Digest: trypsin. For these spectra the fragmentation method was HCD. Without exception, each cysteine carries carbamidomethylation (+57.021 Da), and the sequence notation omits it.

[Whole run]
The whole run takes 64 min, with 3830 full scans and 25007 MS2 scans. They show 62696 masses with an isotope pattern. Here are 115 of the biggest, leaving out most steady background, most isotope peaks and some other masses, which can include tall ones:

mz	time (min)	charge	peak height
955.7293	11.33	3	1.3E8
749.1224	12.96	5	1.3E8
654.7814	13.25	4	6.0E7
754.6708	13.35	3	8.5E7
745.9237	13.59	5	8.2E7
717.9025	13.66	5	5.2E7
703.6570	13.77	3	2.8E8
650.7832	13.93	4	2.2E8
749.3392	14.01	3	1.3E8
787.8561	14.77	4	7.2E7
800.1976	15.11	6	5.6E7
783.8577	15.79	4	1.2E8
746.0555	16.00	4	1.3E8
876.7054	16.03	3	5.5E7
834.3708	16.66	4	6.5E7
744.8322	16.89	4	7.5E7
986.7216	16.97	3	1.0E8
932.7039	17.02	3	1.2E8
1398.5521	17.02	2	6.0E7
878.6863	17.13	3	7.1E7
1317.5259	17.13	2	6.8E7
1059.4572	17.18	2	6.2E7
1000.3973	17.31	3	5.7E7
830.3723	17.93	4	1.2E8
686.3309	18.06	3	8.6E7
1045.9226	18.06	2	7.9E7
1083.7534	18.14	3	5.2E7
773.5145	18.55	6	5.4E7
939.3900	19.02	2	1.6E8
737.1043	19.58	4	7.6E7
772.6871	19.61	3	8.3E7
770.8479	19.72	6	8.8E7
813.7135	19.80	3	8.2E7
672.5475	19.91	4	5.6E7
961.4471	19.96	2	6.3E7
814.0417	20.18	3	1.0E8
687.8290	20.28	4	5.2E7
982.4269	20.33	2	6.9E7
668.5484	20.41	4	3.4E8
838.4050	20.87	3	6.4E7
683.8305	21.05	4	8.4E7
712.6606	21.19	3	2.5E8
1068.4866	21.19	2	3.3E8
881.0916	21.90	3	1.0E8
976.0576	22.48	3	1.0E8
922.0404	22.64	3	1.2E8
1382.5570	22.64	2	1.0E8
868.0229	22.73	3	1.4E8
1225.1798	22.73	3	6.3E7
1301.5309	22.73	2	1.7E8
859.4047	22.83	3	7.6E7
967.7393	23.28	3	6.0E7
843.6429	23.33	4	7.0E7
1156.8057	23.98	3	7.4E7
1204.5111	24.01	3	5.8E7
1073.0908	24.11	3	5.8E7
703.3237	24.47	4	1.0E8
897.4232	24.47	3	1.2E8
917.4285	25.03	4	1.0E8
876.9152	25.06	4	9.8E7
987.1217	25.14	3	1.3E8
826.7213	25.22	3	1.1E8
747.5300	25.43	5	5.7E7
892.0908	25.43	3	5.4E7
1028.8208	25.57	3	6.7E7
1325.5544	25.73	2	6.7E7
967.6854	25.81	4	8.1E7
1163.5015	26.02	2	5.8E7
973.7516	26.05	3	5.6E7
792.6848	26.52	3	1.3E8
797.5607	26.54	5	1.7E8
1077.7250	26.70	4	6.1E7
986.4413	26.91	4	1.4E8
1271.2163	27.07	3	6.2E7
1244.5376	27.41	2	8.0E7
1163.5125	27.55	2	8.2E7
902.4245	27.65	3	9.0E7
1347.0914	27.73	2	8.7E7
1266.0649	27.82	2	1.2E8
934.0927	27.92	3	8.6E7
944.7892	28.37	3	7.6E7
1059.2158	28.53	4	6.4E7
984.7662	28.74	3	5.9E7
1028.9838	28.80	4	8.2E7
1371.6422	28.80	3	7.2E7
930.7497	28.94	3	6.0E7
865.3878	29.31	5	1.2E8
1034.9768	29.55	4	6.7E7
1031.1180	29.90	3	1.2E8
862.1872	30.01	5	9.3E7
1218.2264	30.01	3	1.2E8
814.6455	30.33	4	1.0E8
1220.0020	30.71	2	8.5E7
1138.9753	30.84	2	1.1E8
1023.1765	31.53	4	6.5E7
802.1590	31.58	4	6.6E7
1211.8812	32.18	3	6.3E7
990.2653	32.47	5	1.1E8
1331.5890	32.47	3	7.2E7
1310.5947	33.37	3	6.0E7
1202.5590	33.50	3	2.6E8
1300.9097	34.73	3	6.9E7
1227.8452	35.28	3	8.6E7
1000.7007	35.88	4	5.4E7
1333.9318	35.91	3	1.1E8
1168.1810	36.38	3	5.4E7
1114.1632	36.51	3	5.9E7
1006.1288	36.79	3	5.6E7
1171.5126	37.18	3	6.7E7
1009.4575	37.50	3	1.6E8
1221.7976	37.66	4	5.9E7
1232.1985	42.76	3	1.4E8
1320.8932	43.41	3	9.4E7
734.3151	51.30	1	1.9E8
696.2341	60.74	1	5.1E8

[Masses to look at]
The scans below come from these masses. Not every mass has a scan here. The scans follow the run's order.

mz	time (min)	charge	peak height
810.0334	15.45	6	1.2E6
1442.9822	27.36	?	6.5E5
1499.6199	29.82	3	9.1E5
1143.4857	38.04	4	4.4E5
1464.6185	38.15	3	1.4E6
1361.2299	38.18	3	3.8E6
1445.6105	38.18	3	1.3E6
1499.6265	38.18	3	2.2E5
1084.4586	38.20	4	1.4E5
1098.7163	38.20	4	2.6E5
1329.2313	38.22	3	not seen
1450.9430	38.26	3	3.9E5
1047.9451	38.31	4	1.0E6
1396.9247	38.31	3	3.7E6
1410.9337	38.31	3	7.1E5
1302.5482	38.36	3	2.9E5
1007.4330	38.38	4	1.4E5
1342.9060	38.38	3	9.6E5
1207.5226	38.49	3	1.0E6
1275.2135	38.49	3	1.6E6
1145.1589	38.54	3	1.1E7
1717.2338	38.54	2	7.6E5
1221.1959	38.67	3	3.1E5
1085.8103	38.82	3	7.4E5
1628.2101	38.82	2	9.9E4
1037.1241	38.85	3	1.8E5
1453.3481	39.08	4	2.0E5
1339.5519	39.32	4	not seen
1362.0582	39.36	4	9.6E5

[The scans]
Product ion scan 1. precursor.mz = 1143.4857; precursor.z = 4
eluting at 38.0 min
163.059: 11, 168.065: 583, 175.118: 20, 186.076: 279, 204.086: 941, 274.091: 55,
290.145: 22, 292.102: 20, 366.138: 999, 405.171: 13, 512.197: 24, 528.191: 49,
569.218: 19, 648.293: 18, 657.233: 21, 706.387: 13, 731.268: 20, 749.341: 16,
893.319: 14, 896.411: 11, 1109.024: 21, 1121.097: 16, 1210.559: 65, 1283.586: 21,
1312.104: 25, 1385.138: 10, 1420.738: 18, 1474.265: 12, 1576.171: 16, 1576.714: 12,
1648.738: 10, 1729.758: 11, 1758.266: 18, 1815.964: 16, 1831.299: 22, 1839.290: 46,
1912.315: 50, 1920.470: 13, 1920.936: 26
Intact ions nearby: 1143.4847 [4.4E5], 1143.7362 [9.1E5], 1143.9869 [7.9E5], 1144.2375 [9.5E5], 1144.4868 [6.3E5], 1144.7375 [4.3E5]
Identified fragments:
y1 +R 175.118
y2 +D 290.145
y3 +D 405.171
y6 +GSV 648.293
y7 +T 749.341
y8 +F 896.411
HexNAc-2H2O oxonium 168.065
HexNAc-H2O oxonium 186.076
HexNAc oxonium 204.086
HexHexNAc oxonium 366.138
Hex2HexNAc oxonium 528.191
Y0++ 1109.024
Y1++ 1210.559
Y2++ 1312.104
Top hit: SLGSGGSVSQLFSNFTGSVDDR with an N-glycan of about 2353 Da, composition not settled, taking the precursor as the M+1 isotope peak
How sure: 0.90
Also possible: none

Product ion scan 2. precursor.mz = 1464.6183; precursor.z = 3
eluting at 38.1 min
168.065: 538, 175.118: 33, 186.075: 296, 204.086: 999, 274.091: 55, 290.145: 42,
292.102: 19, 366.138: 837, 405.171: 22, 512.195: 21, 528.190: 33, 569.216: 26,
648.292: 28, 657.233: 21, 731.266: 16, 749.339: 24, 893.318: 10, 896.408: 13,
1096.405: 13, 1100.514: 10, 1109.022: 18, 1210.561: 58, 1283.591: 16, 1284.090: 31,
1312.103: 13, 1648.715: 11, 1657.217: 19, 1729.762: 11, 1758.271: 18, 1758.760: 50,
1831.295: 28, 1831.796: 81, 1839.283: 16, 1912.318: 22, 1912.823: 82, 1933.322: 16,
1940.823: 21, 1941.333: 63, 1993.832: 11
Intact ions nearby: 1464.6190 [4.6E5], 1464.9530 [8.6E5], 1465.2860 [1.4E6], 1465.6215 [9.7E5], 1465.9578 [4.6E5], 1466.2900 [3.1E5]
Identified fragments:
y1 +R 175.118
y2 +D 290.145
y3 +D 405.171
y6 +GSV 648.292
y7 +T 749.339
y8 +F 896.408
HexNAc-2H2O oxonium 168.065
HexNAc-H2O oxonium 186.075
HexNAc oxonium 204.086
HexHexNAc oxonium 366.138
HexHexNAcFuc oxonium 512.195
Hex2HexNAc oxonium 528.190
Y0++ 1109.022
Y1++ 1210.561
Y1+Fuc++ 1283.591
Y2++ 1312.103
Y1+Fuc++ isotope 1284.090
Top hit: SLGSGGSVSQLFSNFTGSVDDR, glycosylated (about 2175 Da of glycan, composition uncertain)
How sure: 0.90
Also possible: none

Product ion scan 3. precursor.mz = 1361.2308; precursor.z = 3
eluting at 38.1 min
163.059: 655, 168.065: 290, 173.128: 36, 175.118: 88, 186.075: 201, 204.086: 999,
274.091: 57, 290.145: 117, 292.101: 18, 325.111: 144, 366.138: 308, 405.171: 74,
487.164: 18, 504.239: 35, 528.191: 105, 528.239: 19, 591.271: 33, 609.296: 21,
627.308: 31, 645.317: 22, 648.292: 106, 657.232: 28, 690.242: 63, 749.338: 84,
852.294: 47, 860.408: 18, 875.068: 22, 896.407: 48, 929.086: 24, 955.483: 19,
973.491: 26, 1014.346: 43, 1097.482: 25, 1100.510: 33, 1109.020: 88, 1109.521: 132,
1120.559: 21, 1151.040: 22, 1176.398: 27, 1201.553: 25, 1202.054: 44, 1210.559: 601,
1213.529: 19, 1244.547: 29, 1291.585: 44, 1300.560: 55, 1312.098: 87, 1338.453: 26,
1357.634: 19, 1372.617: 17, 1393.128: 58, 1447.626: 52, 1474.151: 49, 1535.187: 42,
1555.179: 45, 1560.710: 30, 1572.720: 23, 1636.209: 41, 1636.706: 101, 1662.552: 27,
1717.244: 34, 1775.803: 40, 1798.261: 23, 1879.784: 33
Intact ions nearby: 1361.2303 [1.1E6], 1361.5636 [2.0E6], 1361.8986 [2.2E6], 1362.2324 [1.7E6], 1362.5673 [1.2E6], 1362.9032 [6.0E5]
Identified fragments:
y1 +R 175.118
y2 +D 290.145
y3 +D 405.171
y4 +V 504.239
y5 +S 591.271
y6 +G 648.292
y7 +T 749.338
y8 +F 896.407
y10 +SN 1097.482
y11 +F 1244.547
y12 +L 1357.634
y14 +SQ 1572.720
b8 645.317
b10 +SQ 860.408
b11 +L 973.491
b12 +F 1120.559
b7-H2O 528.239
b8-H2O 627.308
b11-H2O 955.483
a2 173.128
HexNAc-2H2O oxonium 168.065
HexNAc-H2O oxonium 186.075
HexNAc oxonium 204.086
HexHexNAc oxonium 366.138
Hex2HexNAc oxonium 528.191
Y2+++ 875.068
Y3+++ 929.086
Y0++ 1109.020
Y1++ 1210.559
Y2++ 1312.098
Y3++ 1393.128
Y4++ 1474.151
Y5++ 1555.179
Y0++ isotope 1109.521
Top hit: SLGSGGSVSQLFSNFTGSVDDR with an N-glycan of about 1865 Da, composition not settled
How sure: 0.90
Also possible: none

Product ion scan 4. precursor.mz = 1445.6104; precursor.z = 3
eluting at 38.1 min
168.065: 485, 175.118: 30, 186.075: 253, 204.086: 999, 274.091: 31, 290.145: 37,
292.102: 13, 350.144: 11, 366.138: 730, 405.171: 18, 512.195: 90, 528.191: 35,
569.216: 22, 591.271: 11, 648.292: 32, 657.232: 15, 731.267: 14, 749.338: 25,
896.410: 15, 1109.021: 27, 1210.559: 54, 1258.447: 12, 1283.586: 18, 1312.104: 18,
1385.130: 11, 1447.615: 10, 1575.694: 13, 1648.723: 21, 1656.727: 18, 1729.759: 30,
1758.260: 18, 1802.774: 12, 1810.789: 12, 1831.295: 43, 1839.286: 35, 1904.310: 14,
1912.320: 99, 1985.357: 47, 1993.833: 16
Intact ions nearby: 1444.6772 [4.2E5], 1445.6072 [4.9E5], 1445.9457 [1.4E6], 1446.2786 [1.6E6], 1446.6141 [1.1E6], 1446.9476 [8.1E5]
Identified fragments:
y1 +R 175.118
y2 +D 290.145
y3 +D 405.171
y5 +SV 591.271
y6 +G 648.292
y7 +T 749.338
y8 +F 896.410
HexNAc-2H2O oxonium 168.065
HexNAc-H2O oxonium 186.075
HexNAc oxonium 204.086
HexHexNAc oxonium 366.138
HexHexNAcFuc oxonium 512.195
Hex2HexNAc oxonium 528.191
Y0++ 1109.021
Y1++ 1210.559
Y1+Fuc++ 1283.586
Y2++ 1312.104
Y2+Fuc++ 1385.130
Top hit: SLGSGGSVSQLFSNFTGSVDDR carrying about 2118 Da of N-glycan of unsettled composition
How sure: 0.90
Also possible: none

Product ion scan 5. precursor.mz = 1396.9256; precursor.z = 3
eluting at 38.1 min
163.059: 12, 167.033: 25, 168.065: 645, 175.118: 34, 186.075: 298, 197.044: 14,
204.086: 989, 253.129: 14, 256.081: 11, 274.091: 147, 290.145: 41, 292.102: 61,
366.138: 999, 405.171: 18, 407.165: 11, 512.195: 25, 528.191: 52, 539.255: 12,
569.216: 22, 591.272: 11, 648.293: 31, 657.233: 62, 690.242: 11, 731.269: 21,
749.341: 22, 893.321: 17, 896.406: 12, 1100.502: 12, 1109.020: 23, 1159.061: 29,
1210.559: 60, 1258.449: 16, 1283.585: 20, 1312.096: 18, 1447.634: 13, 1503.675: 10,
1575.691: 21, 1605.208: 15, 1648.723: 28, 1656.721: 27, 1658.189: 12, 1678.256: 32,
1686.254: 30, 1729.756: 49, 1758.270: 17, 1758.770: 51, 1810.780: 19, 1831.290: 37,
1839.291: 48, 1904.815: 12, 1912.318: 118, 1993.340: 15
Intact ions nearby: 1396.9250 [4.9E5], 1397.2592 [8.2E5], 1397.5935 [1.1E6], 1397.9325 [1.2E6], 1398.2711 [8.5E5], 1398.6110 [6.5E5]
Identified fragments:
y1 +R 175.118
y2 +D 290.145
y3 +D 405.171
y5 +SV 591.272
y6 +G 648.293
y7 +T 749.341
y8 +F 896.406
HexNAc-2H2O oxonium 168.065
HexNAc-H2O oxonium 186.075
HexNAc oxonium 204.086
HexHexNAc oxonium 366.138
HexHexNAcFuc oxonium 512.195
Hex2HexNAc oxonium 528.191
Y0++ 1109.020
Y1++ 1210.559
Y1+Fuc++ 1283.585
Y2++ 1312.096
Top hit: SLGSGGSVSQLFSNFTGSVDDR with an N-glycan of about 1972 Da, composition not settled
How sure: 0.90
Also possible: none

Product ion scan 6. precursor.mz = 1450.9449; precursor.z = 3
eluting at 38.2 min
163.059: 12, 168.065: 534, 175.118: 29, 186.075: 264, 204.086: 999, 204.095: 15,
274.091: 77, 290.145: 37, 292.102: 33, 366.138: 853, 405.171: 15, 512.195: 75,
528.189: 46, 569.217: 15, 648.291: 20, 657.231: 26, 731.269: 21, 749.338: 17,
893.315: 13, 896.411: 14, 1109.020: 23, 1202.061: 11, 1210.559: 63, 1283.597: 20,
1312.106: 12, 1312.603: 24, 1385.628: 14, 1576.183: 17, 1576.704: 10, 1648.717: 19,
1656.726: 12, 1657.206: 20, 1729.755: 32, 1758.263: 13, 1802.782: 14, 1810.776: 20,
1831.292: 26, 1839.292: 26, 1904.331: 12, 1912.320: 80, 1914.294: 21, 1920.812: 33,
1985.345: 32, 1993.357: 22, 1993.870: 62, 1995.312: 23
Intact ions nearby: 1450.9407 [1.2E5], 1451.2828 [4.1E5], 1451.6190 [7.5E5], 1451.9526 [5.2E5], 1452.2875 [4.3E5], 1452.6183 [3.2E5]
Identified fragments:
y1 +R 175.118
y2 +D 290.145
y3 +D 405.171
y6 +GSV 648.291
y7 +T 749.338
y8 +F 896.411
HexNAc-2H2O oxonium 168.065
HexNAc-H2O oxonium 186.075
HexNAc oxonium 204.086
HexHexNAc oxonium 366.138
HexHexNAcFuc oxonium 512.195
Hex2HexNAc oxonium 528.189
Y0++ 1109.020
Y1++ 1210.559
Y1+Fuc++ 1283.597
Y2++ 1312.106
Y2++ isotope 1312.603
Top hit: SLGSGGSVSQLFSNFTGSVDDR plus an N-glycan near 2134 Da; its composition is open
How sure: 0.90
Also possible: none

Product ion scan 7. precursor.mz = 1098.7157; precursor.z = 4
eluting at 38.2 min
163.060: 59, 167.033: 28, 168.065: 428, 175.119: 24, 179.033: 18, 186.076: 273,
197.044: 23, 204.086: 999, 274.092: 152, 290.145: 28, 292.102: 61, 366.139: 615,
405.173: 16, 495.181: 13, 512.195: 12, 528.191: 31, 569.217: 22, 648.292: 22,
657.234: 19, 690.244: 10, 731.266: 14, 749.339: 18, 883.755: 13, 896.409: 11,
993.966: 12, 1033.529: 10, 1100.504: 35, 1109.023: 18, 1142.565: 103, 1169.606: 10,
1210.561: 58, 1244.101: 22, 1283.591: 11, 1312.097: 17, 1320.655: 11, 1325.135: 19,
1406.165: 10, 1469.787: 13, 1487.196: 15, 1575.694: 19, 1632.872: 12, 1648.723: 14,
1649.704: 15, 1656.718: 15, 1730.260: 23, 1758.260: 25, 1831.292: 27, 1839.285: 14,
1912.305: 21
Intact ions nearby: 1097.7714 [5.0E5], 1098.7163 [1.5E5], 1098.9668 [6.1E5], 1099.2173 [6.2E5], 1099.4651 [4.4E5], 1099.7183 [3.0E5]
Identified fragments:
y1 +R 175.119
y2 +D 290.145
y3 +D 405.173
y6 +GSV 648.292
y7 +T 749.339
y8 +F 896.409
HexNAc-2H2O oxonium 168.065
HexNAc-H2O oxonium 186.076
HexNAc oxonium 204.086
HexHexNAc oxonium 366.139
HexHexNAcFuc oxonium 512.195
Hex2HexNAc oxonium 528.191
Y0++ 1109.023
Y1++ 1210.561
Y1+Fuc++ 1283.591
Y2++ 1312.097
Top hit: SLGSGGSVSQLFSNFTGSVDDR, glycosylated (about 2175 Da of glycan, composition uncertain)
How sure: 0.90
Also possible: none

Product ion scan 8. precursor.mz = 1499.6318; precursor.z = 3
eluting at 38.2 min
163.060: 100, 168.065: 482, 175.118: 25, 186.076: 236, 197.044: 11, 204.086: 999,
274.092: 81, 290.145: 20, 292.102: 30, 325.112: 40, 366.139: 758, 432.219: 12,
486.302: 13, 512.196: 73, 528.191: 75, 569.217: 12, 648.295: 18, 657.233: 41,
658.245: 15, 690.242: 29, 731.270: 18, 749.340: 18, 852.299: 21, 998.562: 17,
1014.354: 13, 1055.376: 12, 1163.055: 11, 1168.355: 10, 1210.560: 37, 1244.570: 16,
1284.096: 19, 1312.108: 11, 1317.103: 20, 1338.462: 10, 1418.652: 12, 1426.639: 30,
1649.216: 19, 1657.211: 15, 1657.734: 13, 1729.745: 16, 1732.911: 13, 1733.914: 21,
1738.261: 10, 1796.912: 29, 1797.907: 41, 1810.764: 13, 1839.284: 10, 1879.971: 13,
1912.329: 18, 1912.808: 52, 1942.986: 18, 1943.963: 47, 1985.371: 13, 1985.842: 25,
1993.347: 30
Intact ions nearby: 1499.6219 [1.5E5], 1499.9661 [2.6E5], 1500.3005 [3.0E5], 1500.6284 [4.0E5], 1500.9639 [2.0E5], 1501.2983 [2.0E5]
Identified fragments:
y1 +R 175.118
y2 +D 290.145
y6 648.295
y7 +T 749.340
HexNAc-2H2O oxonium 168.065
HexNAc-H2O oxonium 186.076
HexNAc oxonium 204.086
HexHexNAc oxonium 366.139
HexHexNAcFuc oxonium 512.196
Hex2HexNAc oxonium 528.191
Y1++ 1210.560
Y2++ 1312.108
Top hit: SLGSGGSVSQLFSNFTGSVDDR plus an N-glycan near 2280 Da; its composition is open
How sure: 0.90
Also possible: none

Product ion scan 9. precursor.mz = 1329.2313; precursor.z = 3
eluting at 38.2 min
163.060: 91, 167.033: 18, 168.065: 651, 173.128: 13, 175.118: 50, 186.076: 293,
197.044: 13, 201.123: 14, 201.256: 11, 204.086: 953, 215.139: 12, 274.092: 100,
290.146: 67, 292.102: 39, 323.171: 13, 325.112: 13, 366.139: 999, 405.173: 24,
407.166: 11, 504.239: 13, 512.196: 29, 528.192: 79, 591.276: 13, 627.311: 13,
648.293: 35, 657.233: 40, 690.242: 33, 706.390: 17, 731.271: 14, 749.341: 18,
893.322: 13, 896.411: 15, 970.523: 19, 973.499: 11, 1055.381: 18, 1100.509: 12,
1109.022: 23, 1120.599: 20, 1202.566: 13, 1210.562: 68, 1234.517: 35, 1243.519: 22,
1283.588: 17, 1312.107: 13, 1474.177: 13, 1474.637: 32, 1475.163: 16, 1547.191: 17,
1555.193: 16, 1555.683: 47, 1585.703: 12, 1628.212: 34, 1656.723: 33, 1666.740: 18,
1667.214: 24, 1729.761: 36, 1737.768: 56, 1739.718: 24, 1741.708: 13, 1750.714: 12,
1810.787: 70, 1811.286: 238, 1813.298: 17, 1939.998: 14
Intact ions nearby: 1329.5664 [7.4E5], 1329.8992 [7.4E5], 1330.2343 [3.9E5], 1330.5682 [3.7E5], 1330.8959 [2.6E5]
Identified fragments:
y1 +R 175.118
y2 +D 290.146
y3 +D 405.173
y4 +V 504.239
y5 +S 591.276
y6 +G 648.293
y7 +T 749.341
y8 +F 896.411
b2 +SL 201.123
b11 973.499
b8-H2O 627.311
a2 173.128
HexNAc-2H2O oxonium 168.065
HexNAc-H2O oxonium 186.076
HexNAc oxonium 204.086
HexHexNAc oxonium 366.139
HexHexNAcFuc oxonium 512.196
Hex2HexNAc oxonium 528.192
Y0++ 1109.022
Y1++ 1210.562
Y1+Fuc++ 1283.588
Y2++ 1312.107
Y5++ 1555.193
Y5++ isotope 1555.683
Top hit: SLGSGGSVSQLFSNFTGSVDDR carrying about 1769 Da of N-glycan of unsettled composition
How sure: 0.90
Also possible: none

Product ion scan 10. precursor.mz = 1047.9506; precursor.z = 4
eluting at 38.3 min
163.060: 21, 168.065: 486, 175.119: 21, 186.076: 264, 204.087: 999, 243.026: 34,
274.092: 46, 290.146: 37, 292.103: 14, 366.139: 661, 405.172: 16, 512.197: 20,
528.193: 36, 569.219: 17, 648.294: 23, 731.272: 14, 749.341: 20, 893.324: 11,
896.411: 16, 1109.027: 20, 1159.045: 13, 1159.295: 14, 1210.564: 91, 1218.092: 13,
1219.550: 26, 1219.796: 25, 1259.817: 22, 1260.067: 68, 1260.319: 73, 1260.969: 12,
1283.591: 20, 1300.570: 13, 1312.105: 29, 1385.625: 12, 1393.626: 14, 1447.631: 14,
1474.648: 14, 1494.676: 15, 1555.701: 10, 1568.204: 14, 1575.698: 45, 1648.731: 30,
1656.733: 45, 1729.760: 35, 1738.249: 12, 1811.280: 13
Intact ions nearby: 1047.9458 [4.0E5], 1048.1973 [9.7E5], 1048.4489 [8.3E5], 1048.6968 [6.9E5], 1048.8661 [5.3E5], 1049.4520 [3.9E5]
Identified fragments:
y1 +R 175.119
y2 +D 290.146
y3 +D 405.172
y6 +GSV 648.294
y7 +T 749.341
y8 +F 896.411
y14-NH3 1555.701
HexNAc-2H2O oxonium 168.065
HexNAc-H2O oxonium 186.076
HexNAc oxonium 204.087
HexHexNAc oxonium 366.139
HexHexNAcFuc oxonium 512.197
Hex2HexNAc oxonium 528.193
Y0++ 1109.027
Y1++ 1210.564
Y1+Fuc++ 1283.591
Y2++ 1312.105
Top hit: SLGSGGSVSQLFSNFTGSVDDR, glycosylated (about 1972 Da of glycan, composition uncertain)
How sure: 0.90
Also possible: none

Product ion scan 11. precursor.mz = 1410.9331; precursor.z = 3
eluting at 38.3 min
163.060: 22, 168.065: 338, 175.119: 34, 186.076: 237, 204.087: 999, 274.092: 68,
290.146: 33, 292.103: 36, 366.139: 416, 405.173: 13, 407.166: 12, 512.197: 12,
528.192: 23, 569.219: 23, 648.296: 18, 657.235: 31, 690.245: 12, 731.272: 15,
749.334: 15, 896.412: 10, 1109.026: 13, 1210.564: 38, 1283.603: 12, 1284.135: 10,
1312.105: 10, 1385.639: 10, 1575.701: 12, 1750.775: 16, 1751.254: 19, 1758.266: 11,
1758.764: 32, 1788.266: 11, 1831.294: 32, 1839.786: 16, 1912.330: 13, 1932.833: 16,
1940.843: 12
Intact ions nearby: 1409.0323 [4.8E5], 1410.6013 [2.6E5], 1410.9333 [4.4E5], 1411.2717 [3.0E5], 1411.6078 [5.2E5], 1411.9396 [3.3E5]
Identified fragments:
y1 +R 175.119
y2 +D 290.146
y3 +D 405.173
y6 +GSV 648.296
y8 +FT 896.412
HexNAc-2H2O oxonium 168.065
HexNAc-H2O oxonium 186.076
HexNAc oxonium 204.087
HexHexNAc oxonium 366.139
HexHexNAcFuc oxonium 512.197
Hex2HexNAc oxonium 528.192
Y0++ 1109.026
Y1++ 1210.564
Y1+Fuc++ 1283.603
Y2++ 1312.105
Top hit: SLGSGGSVSQLFSNFTGSVDDR, glycosylated (about 2013 Da of glycan, composition uncertain), taking the precursor as the M+1 isotope peak
How sure: 0.90
Also possible: none

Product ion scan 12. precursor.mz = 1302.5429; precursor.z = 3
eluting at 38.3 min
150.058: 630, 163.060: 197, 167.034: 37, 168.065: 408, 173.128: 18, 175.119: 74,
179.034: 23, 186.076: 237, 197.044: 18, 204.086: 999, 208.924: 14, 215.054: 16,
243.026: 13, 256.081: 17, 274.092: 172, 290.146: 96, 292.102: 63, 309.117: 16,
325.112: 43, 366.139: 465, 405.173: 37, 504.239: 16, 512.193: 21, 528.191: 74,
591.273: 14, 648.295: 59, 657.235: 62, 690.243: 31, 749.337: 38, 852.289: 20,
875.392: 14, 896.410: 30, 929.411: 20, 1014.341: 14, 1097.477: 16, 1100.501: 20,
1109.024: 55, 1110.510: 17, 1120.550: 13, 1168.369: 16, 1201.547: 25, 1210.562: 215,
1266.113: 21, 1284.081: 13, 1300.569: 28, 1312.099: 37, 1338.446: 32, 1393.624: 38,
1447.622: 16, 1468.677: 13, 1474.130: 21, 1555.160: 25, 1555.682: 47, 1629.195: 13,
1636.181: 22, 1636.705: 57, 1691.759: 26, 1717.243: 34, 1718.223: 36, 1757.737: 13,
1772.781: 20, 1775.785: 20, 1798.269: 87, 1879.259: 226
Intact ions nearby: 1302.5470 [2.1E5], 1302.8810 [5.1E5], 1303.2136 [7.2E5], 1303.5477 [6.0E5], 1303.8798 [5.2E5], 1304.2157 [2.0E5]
Identified fragments:
y1 +R 175.119
y2 +D 290.146
y3 +D 405.173
y4 +V 504.239
y5 +S 591.273
y6 +G 648.295
y7 +T 749.337
y8 +F 896.410
y10 +SN 1097.477
b12 1120.550
y13-NH3 1468.677
a2 173.128
HexNAc-2H2O oxonium 168.065
HexNAc-H2O oxonium 186.076
HexNAc oxonium 204.086
HexHexNAc oxonium 366.139
HexHexNAcFuc oxonium 512.193
Hex2HexNAc oxonium 528.191
Y0++ 1109.024
Y1++ 1210.562
Y2++ 1312.099
Top hit: SLGSGGSVSQLFSNFTGSVDDR plus an N-glycan near 1687 Da; its composition is open, taking the precursor as the M+2 isotope peak
How sure: 0.90
Also possible: none

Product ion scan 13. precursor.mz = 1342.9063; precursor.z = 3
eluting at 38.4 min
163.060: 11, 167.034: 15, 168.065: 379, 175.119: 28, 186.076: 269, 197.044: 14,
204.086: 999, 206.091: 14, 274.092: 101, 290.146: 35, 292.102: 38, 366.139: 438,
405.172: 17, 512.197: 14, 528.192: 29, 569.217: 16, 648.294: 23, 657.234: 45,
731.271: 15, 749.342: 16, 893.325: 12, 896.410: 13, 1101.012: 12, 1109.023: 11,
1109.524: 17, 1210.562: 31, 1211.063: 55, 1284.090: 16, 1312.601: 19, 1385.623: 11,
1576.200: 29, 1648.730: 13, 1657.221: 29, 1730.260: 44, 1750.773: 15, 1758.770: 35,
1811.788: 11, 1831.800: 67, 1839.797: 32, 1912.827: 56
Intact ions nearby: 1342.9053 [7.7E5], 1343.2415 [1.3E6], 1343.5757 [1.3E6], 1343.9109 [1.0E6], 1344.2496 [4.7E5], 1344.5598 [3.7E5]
Identified fragments:
y1 +R 175.119
y2 +D 290.146
y3 +D 405.172
y6 +GSV 648.294
y7 +T 749.342
y8 +F 896.410
HexNAc-2H2O oxonium 168.065
HexNAc-H2O oxonium 186.076
HexNAc oxonium 204.086
HexHexNAc oxonium 366.139
HexHexNAcFuc oxonium 512.197
Hex2HexNAc oxonium 528.192
Y0++ 1109.023
Y1++ 1210.562
Y0++ isotope 1109.524
Y1++ isotope 1211.063
Top hit: SLGSGGSVSQLFSNFTGSVDDR, glycosylated (about 1810 Da of glycan, composition uncertain)
How sure: 0.90
Also possible: none

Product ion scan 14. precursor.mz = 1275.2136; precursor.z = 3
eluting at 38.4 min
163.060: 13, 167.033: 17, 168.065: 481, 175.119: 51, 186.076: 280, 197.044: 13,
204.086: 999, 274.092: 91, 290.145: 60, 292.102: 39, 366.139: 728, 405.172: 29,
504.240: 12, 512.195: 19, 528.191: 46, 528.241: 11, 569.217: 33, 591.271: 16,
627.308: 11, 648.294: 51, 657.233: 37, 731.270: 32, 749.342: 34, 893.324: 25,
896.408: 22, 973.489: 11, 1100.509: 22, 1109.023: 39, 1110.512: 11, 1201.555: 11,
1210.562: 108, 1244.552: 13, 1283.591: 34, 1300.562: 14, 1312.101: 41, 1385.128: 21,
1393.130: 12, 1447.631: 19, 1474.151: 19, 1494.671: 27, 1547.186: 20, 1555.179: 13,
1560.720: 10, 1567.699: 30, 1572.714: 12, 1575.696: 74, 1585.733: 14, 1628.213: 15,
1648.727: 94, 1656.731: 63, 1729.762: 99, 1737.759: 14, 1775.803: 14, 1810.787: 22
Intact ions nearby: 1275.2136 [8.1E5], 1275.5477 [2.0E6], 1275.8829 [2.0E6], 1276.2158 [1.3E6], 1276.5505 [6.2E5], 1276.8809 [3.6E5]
Identified fragments:
y1 +R 175.119
y2 +D 290.145
y3 +D 405.172
y4 +V 504.240
y5 +S 591.271
y6 +G 648.294
y7 +T 749.342
y8 +F 896.408
y11 +FSN 1244.552
y14 +SQL 1572.714
b11 973.489
b7-H2O 528.241
b8-H2O 627.308
HexNAc-2H2O oxonium 168.065
HexNAc-H2O oxonium 186.076
HexNAc oxonium 204.086
HexHexNAc oxonium 366.139
HexHexNAcFuc oxonium 512.195
Hex2HexNAc oxonium 528.191
Y0++ 1109.023
Y1++ 1210.562
Y1+Fuc++ 1283.591
Y2++ 1312.101
Y2+Fuc++ 1385.128
Y3++ 1393.130
Y4++ 1474.151
Y5++ 1555.179
Top hit: SLGSGGSVSQLFSNFTGSVDDR carrying about 1607 Da of N-glycan of unsettled composition
How sure: 0.90
Also possible: none

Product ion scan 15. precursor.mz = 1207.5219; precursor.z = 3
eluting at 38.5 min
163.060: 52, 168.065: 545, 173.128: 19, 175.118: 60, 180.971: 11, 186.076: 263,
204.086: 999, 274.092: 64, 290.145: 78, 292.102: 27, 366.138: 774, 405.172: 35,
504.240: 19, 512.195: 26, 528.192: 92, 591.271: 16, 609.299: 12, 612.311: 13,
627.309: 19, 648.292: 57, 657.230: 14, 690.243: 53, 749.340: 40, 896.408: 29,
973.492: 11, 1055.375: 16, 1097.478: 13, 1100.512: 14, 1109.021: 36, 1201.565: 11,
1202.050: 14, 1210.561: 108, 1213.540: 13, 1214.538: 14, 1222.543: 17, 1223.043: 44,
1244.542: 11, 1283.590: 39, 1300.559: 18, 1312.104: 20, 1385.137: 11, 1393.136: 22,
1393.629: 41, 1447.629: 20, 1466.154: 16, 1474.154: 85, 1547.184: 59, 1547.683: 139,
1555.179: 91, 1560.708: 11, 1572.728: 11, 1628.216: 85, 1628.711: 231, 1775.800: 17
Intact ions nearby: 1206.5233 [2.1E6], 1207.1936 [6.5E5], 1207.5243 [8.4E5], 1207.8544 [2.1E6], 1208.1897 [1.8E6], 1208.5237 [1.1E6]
Identified fragments:
y1 +R 175.118
y2 +D 290.145
y3 +D 405.172
y4 +V 504.240
y5 +S 591.271
y6 +G 648.292
y7 +T 749.340
y8 +F 896.408
y10 +SN 1097.478
y11 +F 1244.542
y14 +SQL 1572.728
b11 973.492
b8-H2O 627.309
a2 173.128
HexNAc-2H2O oxonium 168.065
HexNAc-H2O oxonium 186.076
HexNAc oxonium 204.086
HexHexNAc oxonium 366.138
HexHexNAcFuc oxonium 512.195
Hex2HexNAc oxonium 528.192
Y0++ 1109.021
Y1++ 1210.561
Y1+Fuc++ 1283.590
Y2++ 1312.104
Y2+Fuc++ 1385.137
Y3++ 1393.136
Y4++ 1474.154
Y5++ 1555.179
Y3++ isotope 1393.629
Top hit: SLGSGGSVSQLFSNFTGSVDDR, glycosylated (about 1404 Da of glycan, composition uncertain)
How sure: 0.90
Also possible: none

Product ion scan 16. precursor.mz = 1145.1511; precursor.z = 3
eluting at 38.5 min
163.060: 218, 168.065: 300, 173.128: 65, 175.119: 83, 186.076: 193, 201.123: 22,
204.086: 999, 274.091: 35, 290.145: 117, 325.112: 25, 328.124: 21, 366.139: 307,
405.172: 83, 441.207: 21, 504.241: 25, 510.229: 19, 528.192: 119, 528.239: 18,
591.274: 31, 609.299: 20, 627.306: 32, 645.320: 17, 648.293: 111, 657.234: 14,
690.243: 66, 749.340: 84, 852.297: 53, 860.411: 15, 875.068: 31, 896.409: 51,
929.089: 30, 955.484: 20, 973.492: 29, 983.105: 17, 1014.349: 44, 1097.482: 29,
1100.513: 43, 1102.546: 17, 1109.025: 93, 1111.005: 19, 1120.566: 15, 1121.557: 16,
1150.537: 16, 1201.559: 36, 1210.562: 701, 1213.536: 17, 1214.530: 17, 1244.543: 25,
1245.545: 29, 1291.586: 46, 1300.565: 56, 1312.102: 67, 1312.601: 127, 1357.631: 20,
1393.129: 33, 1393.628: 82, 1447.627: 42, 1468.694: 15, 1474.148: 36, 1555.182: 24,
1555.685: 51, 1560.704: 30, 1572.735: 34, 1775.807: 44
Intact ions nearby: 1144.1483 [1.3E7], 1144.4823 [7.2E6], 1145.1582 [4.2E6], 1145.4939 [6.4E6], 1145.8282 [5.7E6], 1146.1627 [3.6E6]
Identified fragments:
y1 +R 175.119
y2 +D 290.145
y3 +D 405.172
y4 +V 504.241
y5 +S 591.274
y6 +G 648.293
y7 +T 749.340
y8 +F 896.409
y10 +SN 1097.482
y11 +F 1244.543
y12 +L 1357.631
y14 +SQ 1572.735
b2 +SL 201.123
b8 645.320
b10 +SQ 860.411
b11 +L 973.492
b12 +F 1120.566
b15 +SNF 1468.694
y14-NH3 1555.685
b6-H2O 441.207
b7-H2O 528.239
b8-H2O 627.306
b11-H2O 955.484
b12-H2O 1102.546
a2 173.128
HexNAc-2H2O oxonium 168.065
HexNAc-H2O oxonium 186.076
HexNAc oxonium 204.086
HexHexNAc oxonium 366.139
Hex2HexNAc oxonium 528.192
Y2+++ 875.068
Y3+++ 929.089
Y4+++ 983.105
Y0++ 1109.025
Y1++ 1210.562
Y2++ 1312.102
Y3++ 1393.129
Y4++ 1474.148
Y5++ 1555.182
y11 isotope 1245.545
Y2++ isotope 1312.601
Y3++ isotope 1393.628
Top hit: SLGSGGSVSQLFSNFTGSVDDR plus an N-glycan near 1216 Da; its composition is open
How sure: 0.90
Also possible: none

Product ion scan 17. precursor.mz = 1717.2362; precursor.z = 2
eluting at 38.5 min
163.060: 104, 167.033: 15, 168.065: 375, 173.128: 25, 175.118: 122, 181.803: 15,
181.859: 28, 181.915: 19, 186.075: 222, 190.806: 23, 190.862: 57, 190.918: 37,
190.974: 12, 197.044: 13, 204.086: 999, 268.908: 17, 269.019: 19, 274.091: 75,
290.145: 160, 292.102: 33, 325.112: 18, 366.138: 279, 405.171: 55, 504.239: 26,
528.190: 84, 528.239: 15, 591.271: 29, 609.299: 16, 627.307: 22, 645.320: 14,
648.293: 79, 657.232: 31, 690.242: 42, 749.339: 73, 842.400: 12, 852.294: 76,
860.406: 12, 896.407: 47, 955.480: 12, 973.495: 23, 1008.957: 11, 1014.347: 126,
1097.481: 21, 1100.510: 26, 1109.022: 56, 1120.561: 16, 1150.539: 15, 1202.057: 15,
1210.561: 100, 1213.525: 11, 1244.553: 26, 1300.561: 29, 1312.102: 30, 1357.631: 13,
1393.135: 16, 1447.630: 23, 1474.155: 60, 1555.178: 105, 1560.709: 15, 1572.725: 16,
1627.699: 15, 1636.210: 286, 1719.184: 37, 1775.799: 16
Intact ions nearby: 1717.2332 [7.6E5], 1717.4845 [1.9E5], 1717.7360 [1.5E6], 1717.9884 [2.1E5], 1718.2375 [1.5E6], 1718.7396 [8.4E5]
Identified fragments:
y1 +R 175.118
y2 +D 290.145
y3 +D 405.171
y4 +V 504.239
y5 +S 591.271
y6 +G 648.293
y7 +T 749.339
y8 +F 896.407
y10 +SN 1097.481
y11 +F 1244.553
y12 +L 1357.631
y14 +SQ 1572.725
y20++ 1008.957
b8 645.320
b10 +SQ 860.406
b11 +L 973.495
b12 +F 1120.561
b7-H2O 528.239
b8-H2O 627.307
b10-H2O 842.400
b11-H2O 955.480
a2 173.128
HexNAc-2H2O oxonium 168.065
HexNAc-H2O oxonium 186.075
HexNAc oxonium 204.086
HexHexNAc oxonium 366.138
Hex2HexNAc oxonium 528.190
Y0++ 1109.022
Y1++ 1210.561
Y2++ 1312.102
Y3++ 1393.135
Y4++ 1474.155
Y5++ 1555.178
Top hit: SLGSGGSVSQLFSNFTGSVDDR plus an N-glycan near 1216 Da; its composition is open
How sure: 0.90
Also possible: none

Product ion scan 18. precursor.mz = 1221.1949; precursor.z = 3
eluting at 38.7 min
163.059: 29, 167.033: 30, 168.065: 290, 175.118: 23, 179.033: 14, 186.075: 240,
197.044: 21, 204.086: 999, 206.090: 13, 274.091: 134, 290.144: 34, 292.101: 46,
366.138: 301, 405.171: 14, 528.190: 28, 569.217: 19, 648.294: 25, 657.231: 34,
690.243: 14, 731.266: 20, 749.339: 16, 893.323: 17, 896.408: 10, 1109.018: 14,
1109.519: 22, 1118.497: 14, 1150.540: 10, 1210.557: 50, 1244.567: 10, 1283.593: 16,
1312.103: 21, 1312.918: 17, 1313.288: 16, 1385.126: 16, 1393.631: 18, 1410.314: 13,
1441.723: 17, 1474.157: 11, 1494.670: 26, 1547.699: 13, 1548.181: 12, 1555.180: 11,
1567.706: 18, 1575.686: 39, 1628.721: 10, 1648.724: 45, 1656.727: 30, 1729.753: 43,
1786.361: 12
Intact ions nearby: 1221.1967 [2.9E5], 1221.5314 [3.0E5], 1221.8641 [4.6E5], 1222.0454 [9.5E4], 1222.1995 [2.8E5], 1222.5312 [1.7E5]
Identified fragments:
y1 +R 175.118
y2 +D 290.144
y3 +D 405.171
y6 +GSV 648.294
y7 +T 749.339
y8 +F 896.408
HexNAc-2H2O oxonium 168.065
HexNAc-H2O oxonium 186.075
HexNAc oxonium 204.086
HexHexNAc oxonium 366.138
Hex2HexNAc oxonium 528.190
Y0++ 1109.018
Y1++ 1210.557
Y1+Fuc++ 1283.593
Y2++ 1312.103
Y2+Fuc++ 1385.126
Y4++ 1474.157
Y5++ 1555.180
Y0++ isotope 1109.519
Top hit: SLGSGGSVSQLFSNFTGSVDDR plus an N-glycan near 1445 Da; its composition is open
How sure: 0.90
Also possible: none

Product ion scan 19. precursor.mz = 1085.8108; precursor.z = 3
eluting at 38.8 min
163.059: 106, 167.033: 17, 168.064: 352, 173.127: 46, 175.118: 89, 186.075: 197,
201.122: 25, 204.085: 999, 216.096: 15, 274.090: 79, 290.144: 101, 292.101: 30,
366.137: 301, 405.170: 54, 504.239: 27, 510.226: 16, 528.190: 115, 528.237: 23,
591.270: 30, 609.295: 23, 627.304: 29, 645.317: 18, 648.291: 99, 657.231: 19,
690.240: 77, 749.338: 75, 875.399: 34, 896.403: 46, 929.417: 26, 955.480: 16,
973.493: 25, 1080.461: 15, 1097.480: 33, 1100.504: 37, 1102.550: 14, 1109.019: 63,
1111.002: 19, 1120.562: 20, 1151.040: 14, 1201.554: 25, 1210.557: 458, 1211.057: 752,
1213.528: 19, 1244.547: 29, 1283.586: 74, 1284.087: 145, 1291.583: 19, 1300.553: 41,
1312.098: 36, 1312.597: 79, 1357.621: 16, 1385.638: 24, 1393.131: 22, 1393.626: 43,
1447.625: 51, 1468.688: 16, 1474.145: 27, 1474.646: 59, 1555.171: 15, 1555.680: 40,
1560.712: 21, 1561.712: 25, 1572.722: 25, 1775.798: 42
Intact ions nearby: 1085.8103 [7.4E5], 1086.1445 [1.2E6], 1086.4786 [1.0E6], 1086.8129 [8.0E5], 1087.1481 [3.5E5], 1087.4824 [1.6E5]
Identified fragments:
y1 +R 175.118
y2 +D 290.144
y3 +D 405.170
y4 +V 504.239
y5 +S 591.270
y6 +G 648.291
y7 +T 749.338
y8 +F 896.403
y10 +SN 1097.480
y11 +F 1244.547
y12 +L 1357.621
y14 +SQ 1572.722
b2 +SL 201.122
b8 645.317
b11 +SQL 973.493
b12 +F 1120.562
b15 +SNF 1468.688
y10-NH3 1080.461
y14-NH3 1555.680
b7-H2O 528.237
b8-H2O 627.304
b11-H2O 955.480
b12-H2O 1102.550
a2 173.127
HexNAc-2H2O oxonium 168.064
HexNAc-H2O oxonium 186.075
HexNAc oxonium 204.085
HexHexNAc oxonium 366.137
Hex2HexNAc oxonium 528.190
Y0++ 1109.019
Y1++ 1210.557
Y1+Fuc++ 1283.586
Y2++ 1312.098
Y3++ 1393.131
Y4++ 1474.145
Y5++ 1555.171
int. SQ 216.096
Y1++ isotope 1211.057
Y1+Fuc++ isotope 1284.087
Y2++ isotope 1312.597
Y3++ isotope 1393.626
Y4++ isotope 1474.646
Top hit: SLGSGGSVSQLFSNFTGSVDDR with an N-glycan of about 1038 Da, composition not settled
How sure: 0.90
Also possible: none

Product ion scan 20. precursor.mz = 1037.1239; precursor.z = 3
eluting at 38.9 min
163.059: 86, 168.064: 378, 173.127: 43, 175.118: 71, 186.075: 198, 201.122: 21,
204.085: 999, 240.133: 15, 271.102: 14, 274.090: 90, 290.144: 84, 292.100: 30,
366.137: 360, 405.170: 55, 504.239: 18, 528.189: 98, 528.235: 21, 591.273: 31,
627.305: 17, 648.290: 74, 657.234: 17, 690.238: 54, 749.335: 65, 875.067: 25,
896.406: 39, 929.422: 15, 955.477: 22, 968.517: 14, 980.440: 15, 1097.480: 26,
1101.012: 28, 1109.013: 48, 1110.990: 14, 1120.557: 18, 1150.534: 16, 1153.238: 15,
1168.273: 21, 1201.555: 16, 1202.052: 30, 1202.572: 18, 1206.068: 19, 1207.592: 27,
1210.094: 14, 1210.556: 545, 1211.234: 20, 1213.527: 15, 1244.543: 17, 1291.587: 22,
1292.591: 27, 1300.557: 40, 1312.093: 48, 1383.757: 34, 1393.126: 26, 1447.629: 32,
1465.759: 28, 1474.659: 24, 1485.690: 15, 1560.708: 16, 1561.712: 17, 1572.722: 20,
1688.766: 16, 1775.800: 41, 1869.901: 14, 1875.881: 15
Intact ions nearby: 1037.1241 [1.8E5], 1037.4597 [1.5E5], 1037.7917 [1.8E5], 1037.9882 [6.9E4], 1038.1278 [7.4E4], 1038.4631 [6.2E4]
Identified fragments:
y1 +R 175.118
y2 +D 290.144
y3 +D 405.170
y4 +V 504.239
y5 +S 591.273
y6 +G 648.290
y7 +T 749.335
y8 +F 896.406
y10 +SN 1097.480
y11 +F 1244.543
y13 +QL 1485.690
y14 +S 1572.722
b2 +SL 201.122
b12 1120.557
b13 +S 1207.592
b3-H2O 240.133
b7-H2O 528.235
b8-H2O 627.305
b11-H2O 955.477
a2 173.127
HexNAc-2H2O oxonium 168.064
HexNAc-H2O oxonium 186.075
HexNAc oxonium 204.085
HexHexNAc oxonium 366.137
Hex2HexNAc oxonium 528.189
Y2+++ 875.067
Y0++ 1109.013
Y1++ 1210.556
Y2++ 1312.093
Y3++ 1393.126
Top hit: SLGSGGSVSQLFSNFTGSVDDR plus an N-glycan near 892 Da; its composition is open
How sure: 0.90
Also possible: none

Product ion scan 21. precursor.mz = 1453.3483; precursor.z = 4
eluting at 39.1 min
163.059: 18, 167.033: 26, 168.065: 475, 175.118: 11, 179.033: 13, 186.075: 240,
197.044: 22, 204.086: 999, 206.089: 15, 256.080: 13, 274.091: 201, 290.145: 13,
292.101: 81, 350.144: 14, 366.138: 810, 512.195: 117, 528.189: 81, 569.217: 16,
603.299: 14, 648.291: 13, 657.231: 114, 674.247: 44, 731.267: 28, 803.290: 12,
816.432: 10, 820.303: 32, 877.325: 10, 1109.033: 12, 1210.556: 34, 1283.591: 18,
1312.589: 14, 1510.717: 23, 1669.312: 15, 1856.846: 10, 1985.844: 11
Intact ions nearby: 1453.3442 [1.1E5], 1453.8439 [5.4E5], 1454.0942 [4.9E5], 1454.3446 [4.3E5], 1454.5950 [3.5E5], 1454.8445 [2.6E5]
Identified fragments: none made
Top hit: unidentified

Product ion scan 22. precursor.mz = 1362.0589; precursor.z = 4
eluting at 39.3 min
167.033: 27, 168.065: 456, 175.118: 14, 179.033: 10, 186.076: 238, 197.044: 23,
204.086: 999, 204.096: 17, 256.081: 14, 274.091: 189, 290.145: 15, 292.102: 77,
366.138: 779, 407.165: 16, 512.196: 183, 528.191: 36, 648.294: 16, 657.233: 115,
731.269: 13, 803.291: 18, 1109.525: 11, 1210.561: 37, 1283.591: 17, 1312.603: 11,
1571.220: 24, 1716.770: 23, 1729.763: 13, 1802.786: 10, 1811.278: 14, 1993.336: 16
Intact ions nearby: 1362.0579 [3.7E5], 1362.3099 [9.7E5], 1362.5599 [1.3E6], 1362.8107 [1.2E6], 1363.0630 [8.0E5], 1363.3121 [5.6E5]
Identified fragments: none made
Top hit: unknown

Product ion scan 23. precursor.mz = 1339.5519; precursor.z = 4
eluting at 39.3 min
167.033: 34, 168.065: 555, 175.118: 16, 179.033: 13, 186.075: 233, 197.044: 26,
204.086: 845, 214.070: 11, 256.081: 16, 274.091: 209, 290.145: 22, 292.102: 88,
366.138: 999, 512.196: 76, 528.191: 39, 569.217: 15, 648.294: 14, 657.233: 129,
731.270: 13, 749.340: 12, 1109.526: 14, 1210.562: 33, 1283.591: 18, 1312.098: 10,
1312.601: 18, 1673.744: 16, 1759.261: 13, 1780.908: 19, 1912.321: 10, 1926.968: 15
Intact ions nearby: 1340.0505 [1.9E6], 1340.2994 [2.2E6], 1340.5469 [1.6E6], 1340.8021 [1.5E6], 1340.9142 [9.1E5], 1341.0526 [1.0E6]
Identified fragments: none made
Top hit: no peptide assigned

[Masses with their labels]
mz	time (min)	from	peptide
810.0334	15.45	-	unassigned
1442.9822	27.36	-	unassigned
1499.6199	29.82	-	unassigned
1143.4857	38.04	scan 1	SLGSGGSVSQLFSNFTGSVDDR plus an N-glycan near 2353 Da; its composition is open, taking the precursor as the M+1 isotope peak
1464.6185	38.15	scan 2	SLGSGGSVSQLFSNFTGSVDDR plus an N-glycan near 2175 Da; its composition is open
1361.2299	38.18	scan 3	SLGSGGSVSQLFSNFTGSVDDR plus an N-glycan near 1865 Da; its composition is open
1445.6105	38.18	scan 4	SLGSGGSVSQLFSNFTGSVDDR carrying about 2118 Da of N-glycan of unsettled composition
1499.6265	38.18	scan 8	SLGSGGSVSQLFSNFTGSVDDR plus an N-glycan near 2280 Da; its composition is open
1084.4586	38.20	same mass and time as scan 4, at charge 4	SLGSGGSVSQLFSNFTGSVDDR with an N-glycan of about 2118 Da, composition not settled
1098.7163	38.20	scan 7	SLGSGGSVSQLFSNFTGSVDDR with an N-glycan of about 2175 Da, composition not settled
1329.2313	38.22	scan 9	SLGSGGSVSQLFSNFTGSVDDR plus an N-glycan near 1769 Da; its composition is open
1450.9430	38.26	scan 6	SLGSGGSVSQLFSNFTGSVDDR plus an N-glycan near 2134 Da; its composition is open
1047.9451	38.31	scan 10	SLGSGGSVSQLFSNFTGSVDDR with an N-glycan of about 1972 Da, composition not settled
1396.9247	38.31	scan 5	SLGSGGSVSQLFSNFTGSVDDR with an N-glycan of about 1972 Da, composition not settled
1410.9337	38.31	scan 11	SLGSGGSVSQLFSNFTGSVDDR with an N-glycan of about 2013 Da, composition not settled, taking the precursor as the M+1 isotope peak
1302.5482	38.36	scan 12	SLGSGGSVSQLFSNFTGSVDDR carrying about 1687 Da of N-glycan of unsettled composition, taking the precursor as the M+2 isotope peak
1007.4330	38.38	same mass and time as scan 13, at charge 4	SLGSGGSVSQLFSNFTGSVDDR carrying about 1810 Da of N-glycan of unsettled composition
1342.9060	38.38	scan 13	SLGSGGSVSQLFSNFTGSVDDR with an N-glycan of about 1810 Da, composition not settled
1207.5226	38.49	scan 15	SLGSGGSVSQLFSNFTGSVDDR, glycosylated (about 1404 Da of glycan, composition uncertain)
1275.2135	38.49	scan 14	SLGSGGSVSQLFSNFTGSVDDR with an N-glycan of about 1607 Da, composition not settled
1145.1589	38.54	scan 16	SLGSGGSVSQLFSNFTGSVDDR carrying about 1216 Da of N-glycan of unsettled composition
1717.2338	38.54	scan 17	SLGSGGSVSQLFSNFTGSVDDR with an N-glycan of about 1216 Da, composition not settled
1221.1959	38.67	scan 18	SLGSGGSVSQLFSNFTGSVDDR with an N-glycan of about 1445 Da, composition not settled
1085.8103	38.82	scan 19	SLGSGGSVSQLFSNFTGSVDDR with an N-glycan of about 1038 Da, composition not settled
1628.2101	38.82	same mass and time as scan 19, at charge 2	SLGSGGSVSQLFSNFTGSVDDR plus an N-glycan near 1038 Da; its composition is open
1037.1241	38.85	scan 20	SLGSGGSVSQLFSNFTGSVDDR plus an N-glycan near 892 Da; its composition is open
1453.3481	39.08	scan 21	unassigned
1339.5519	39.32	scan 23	unassigned
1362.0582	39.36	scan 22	unassigned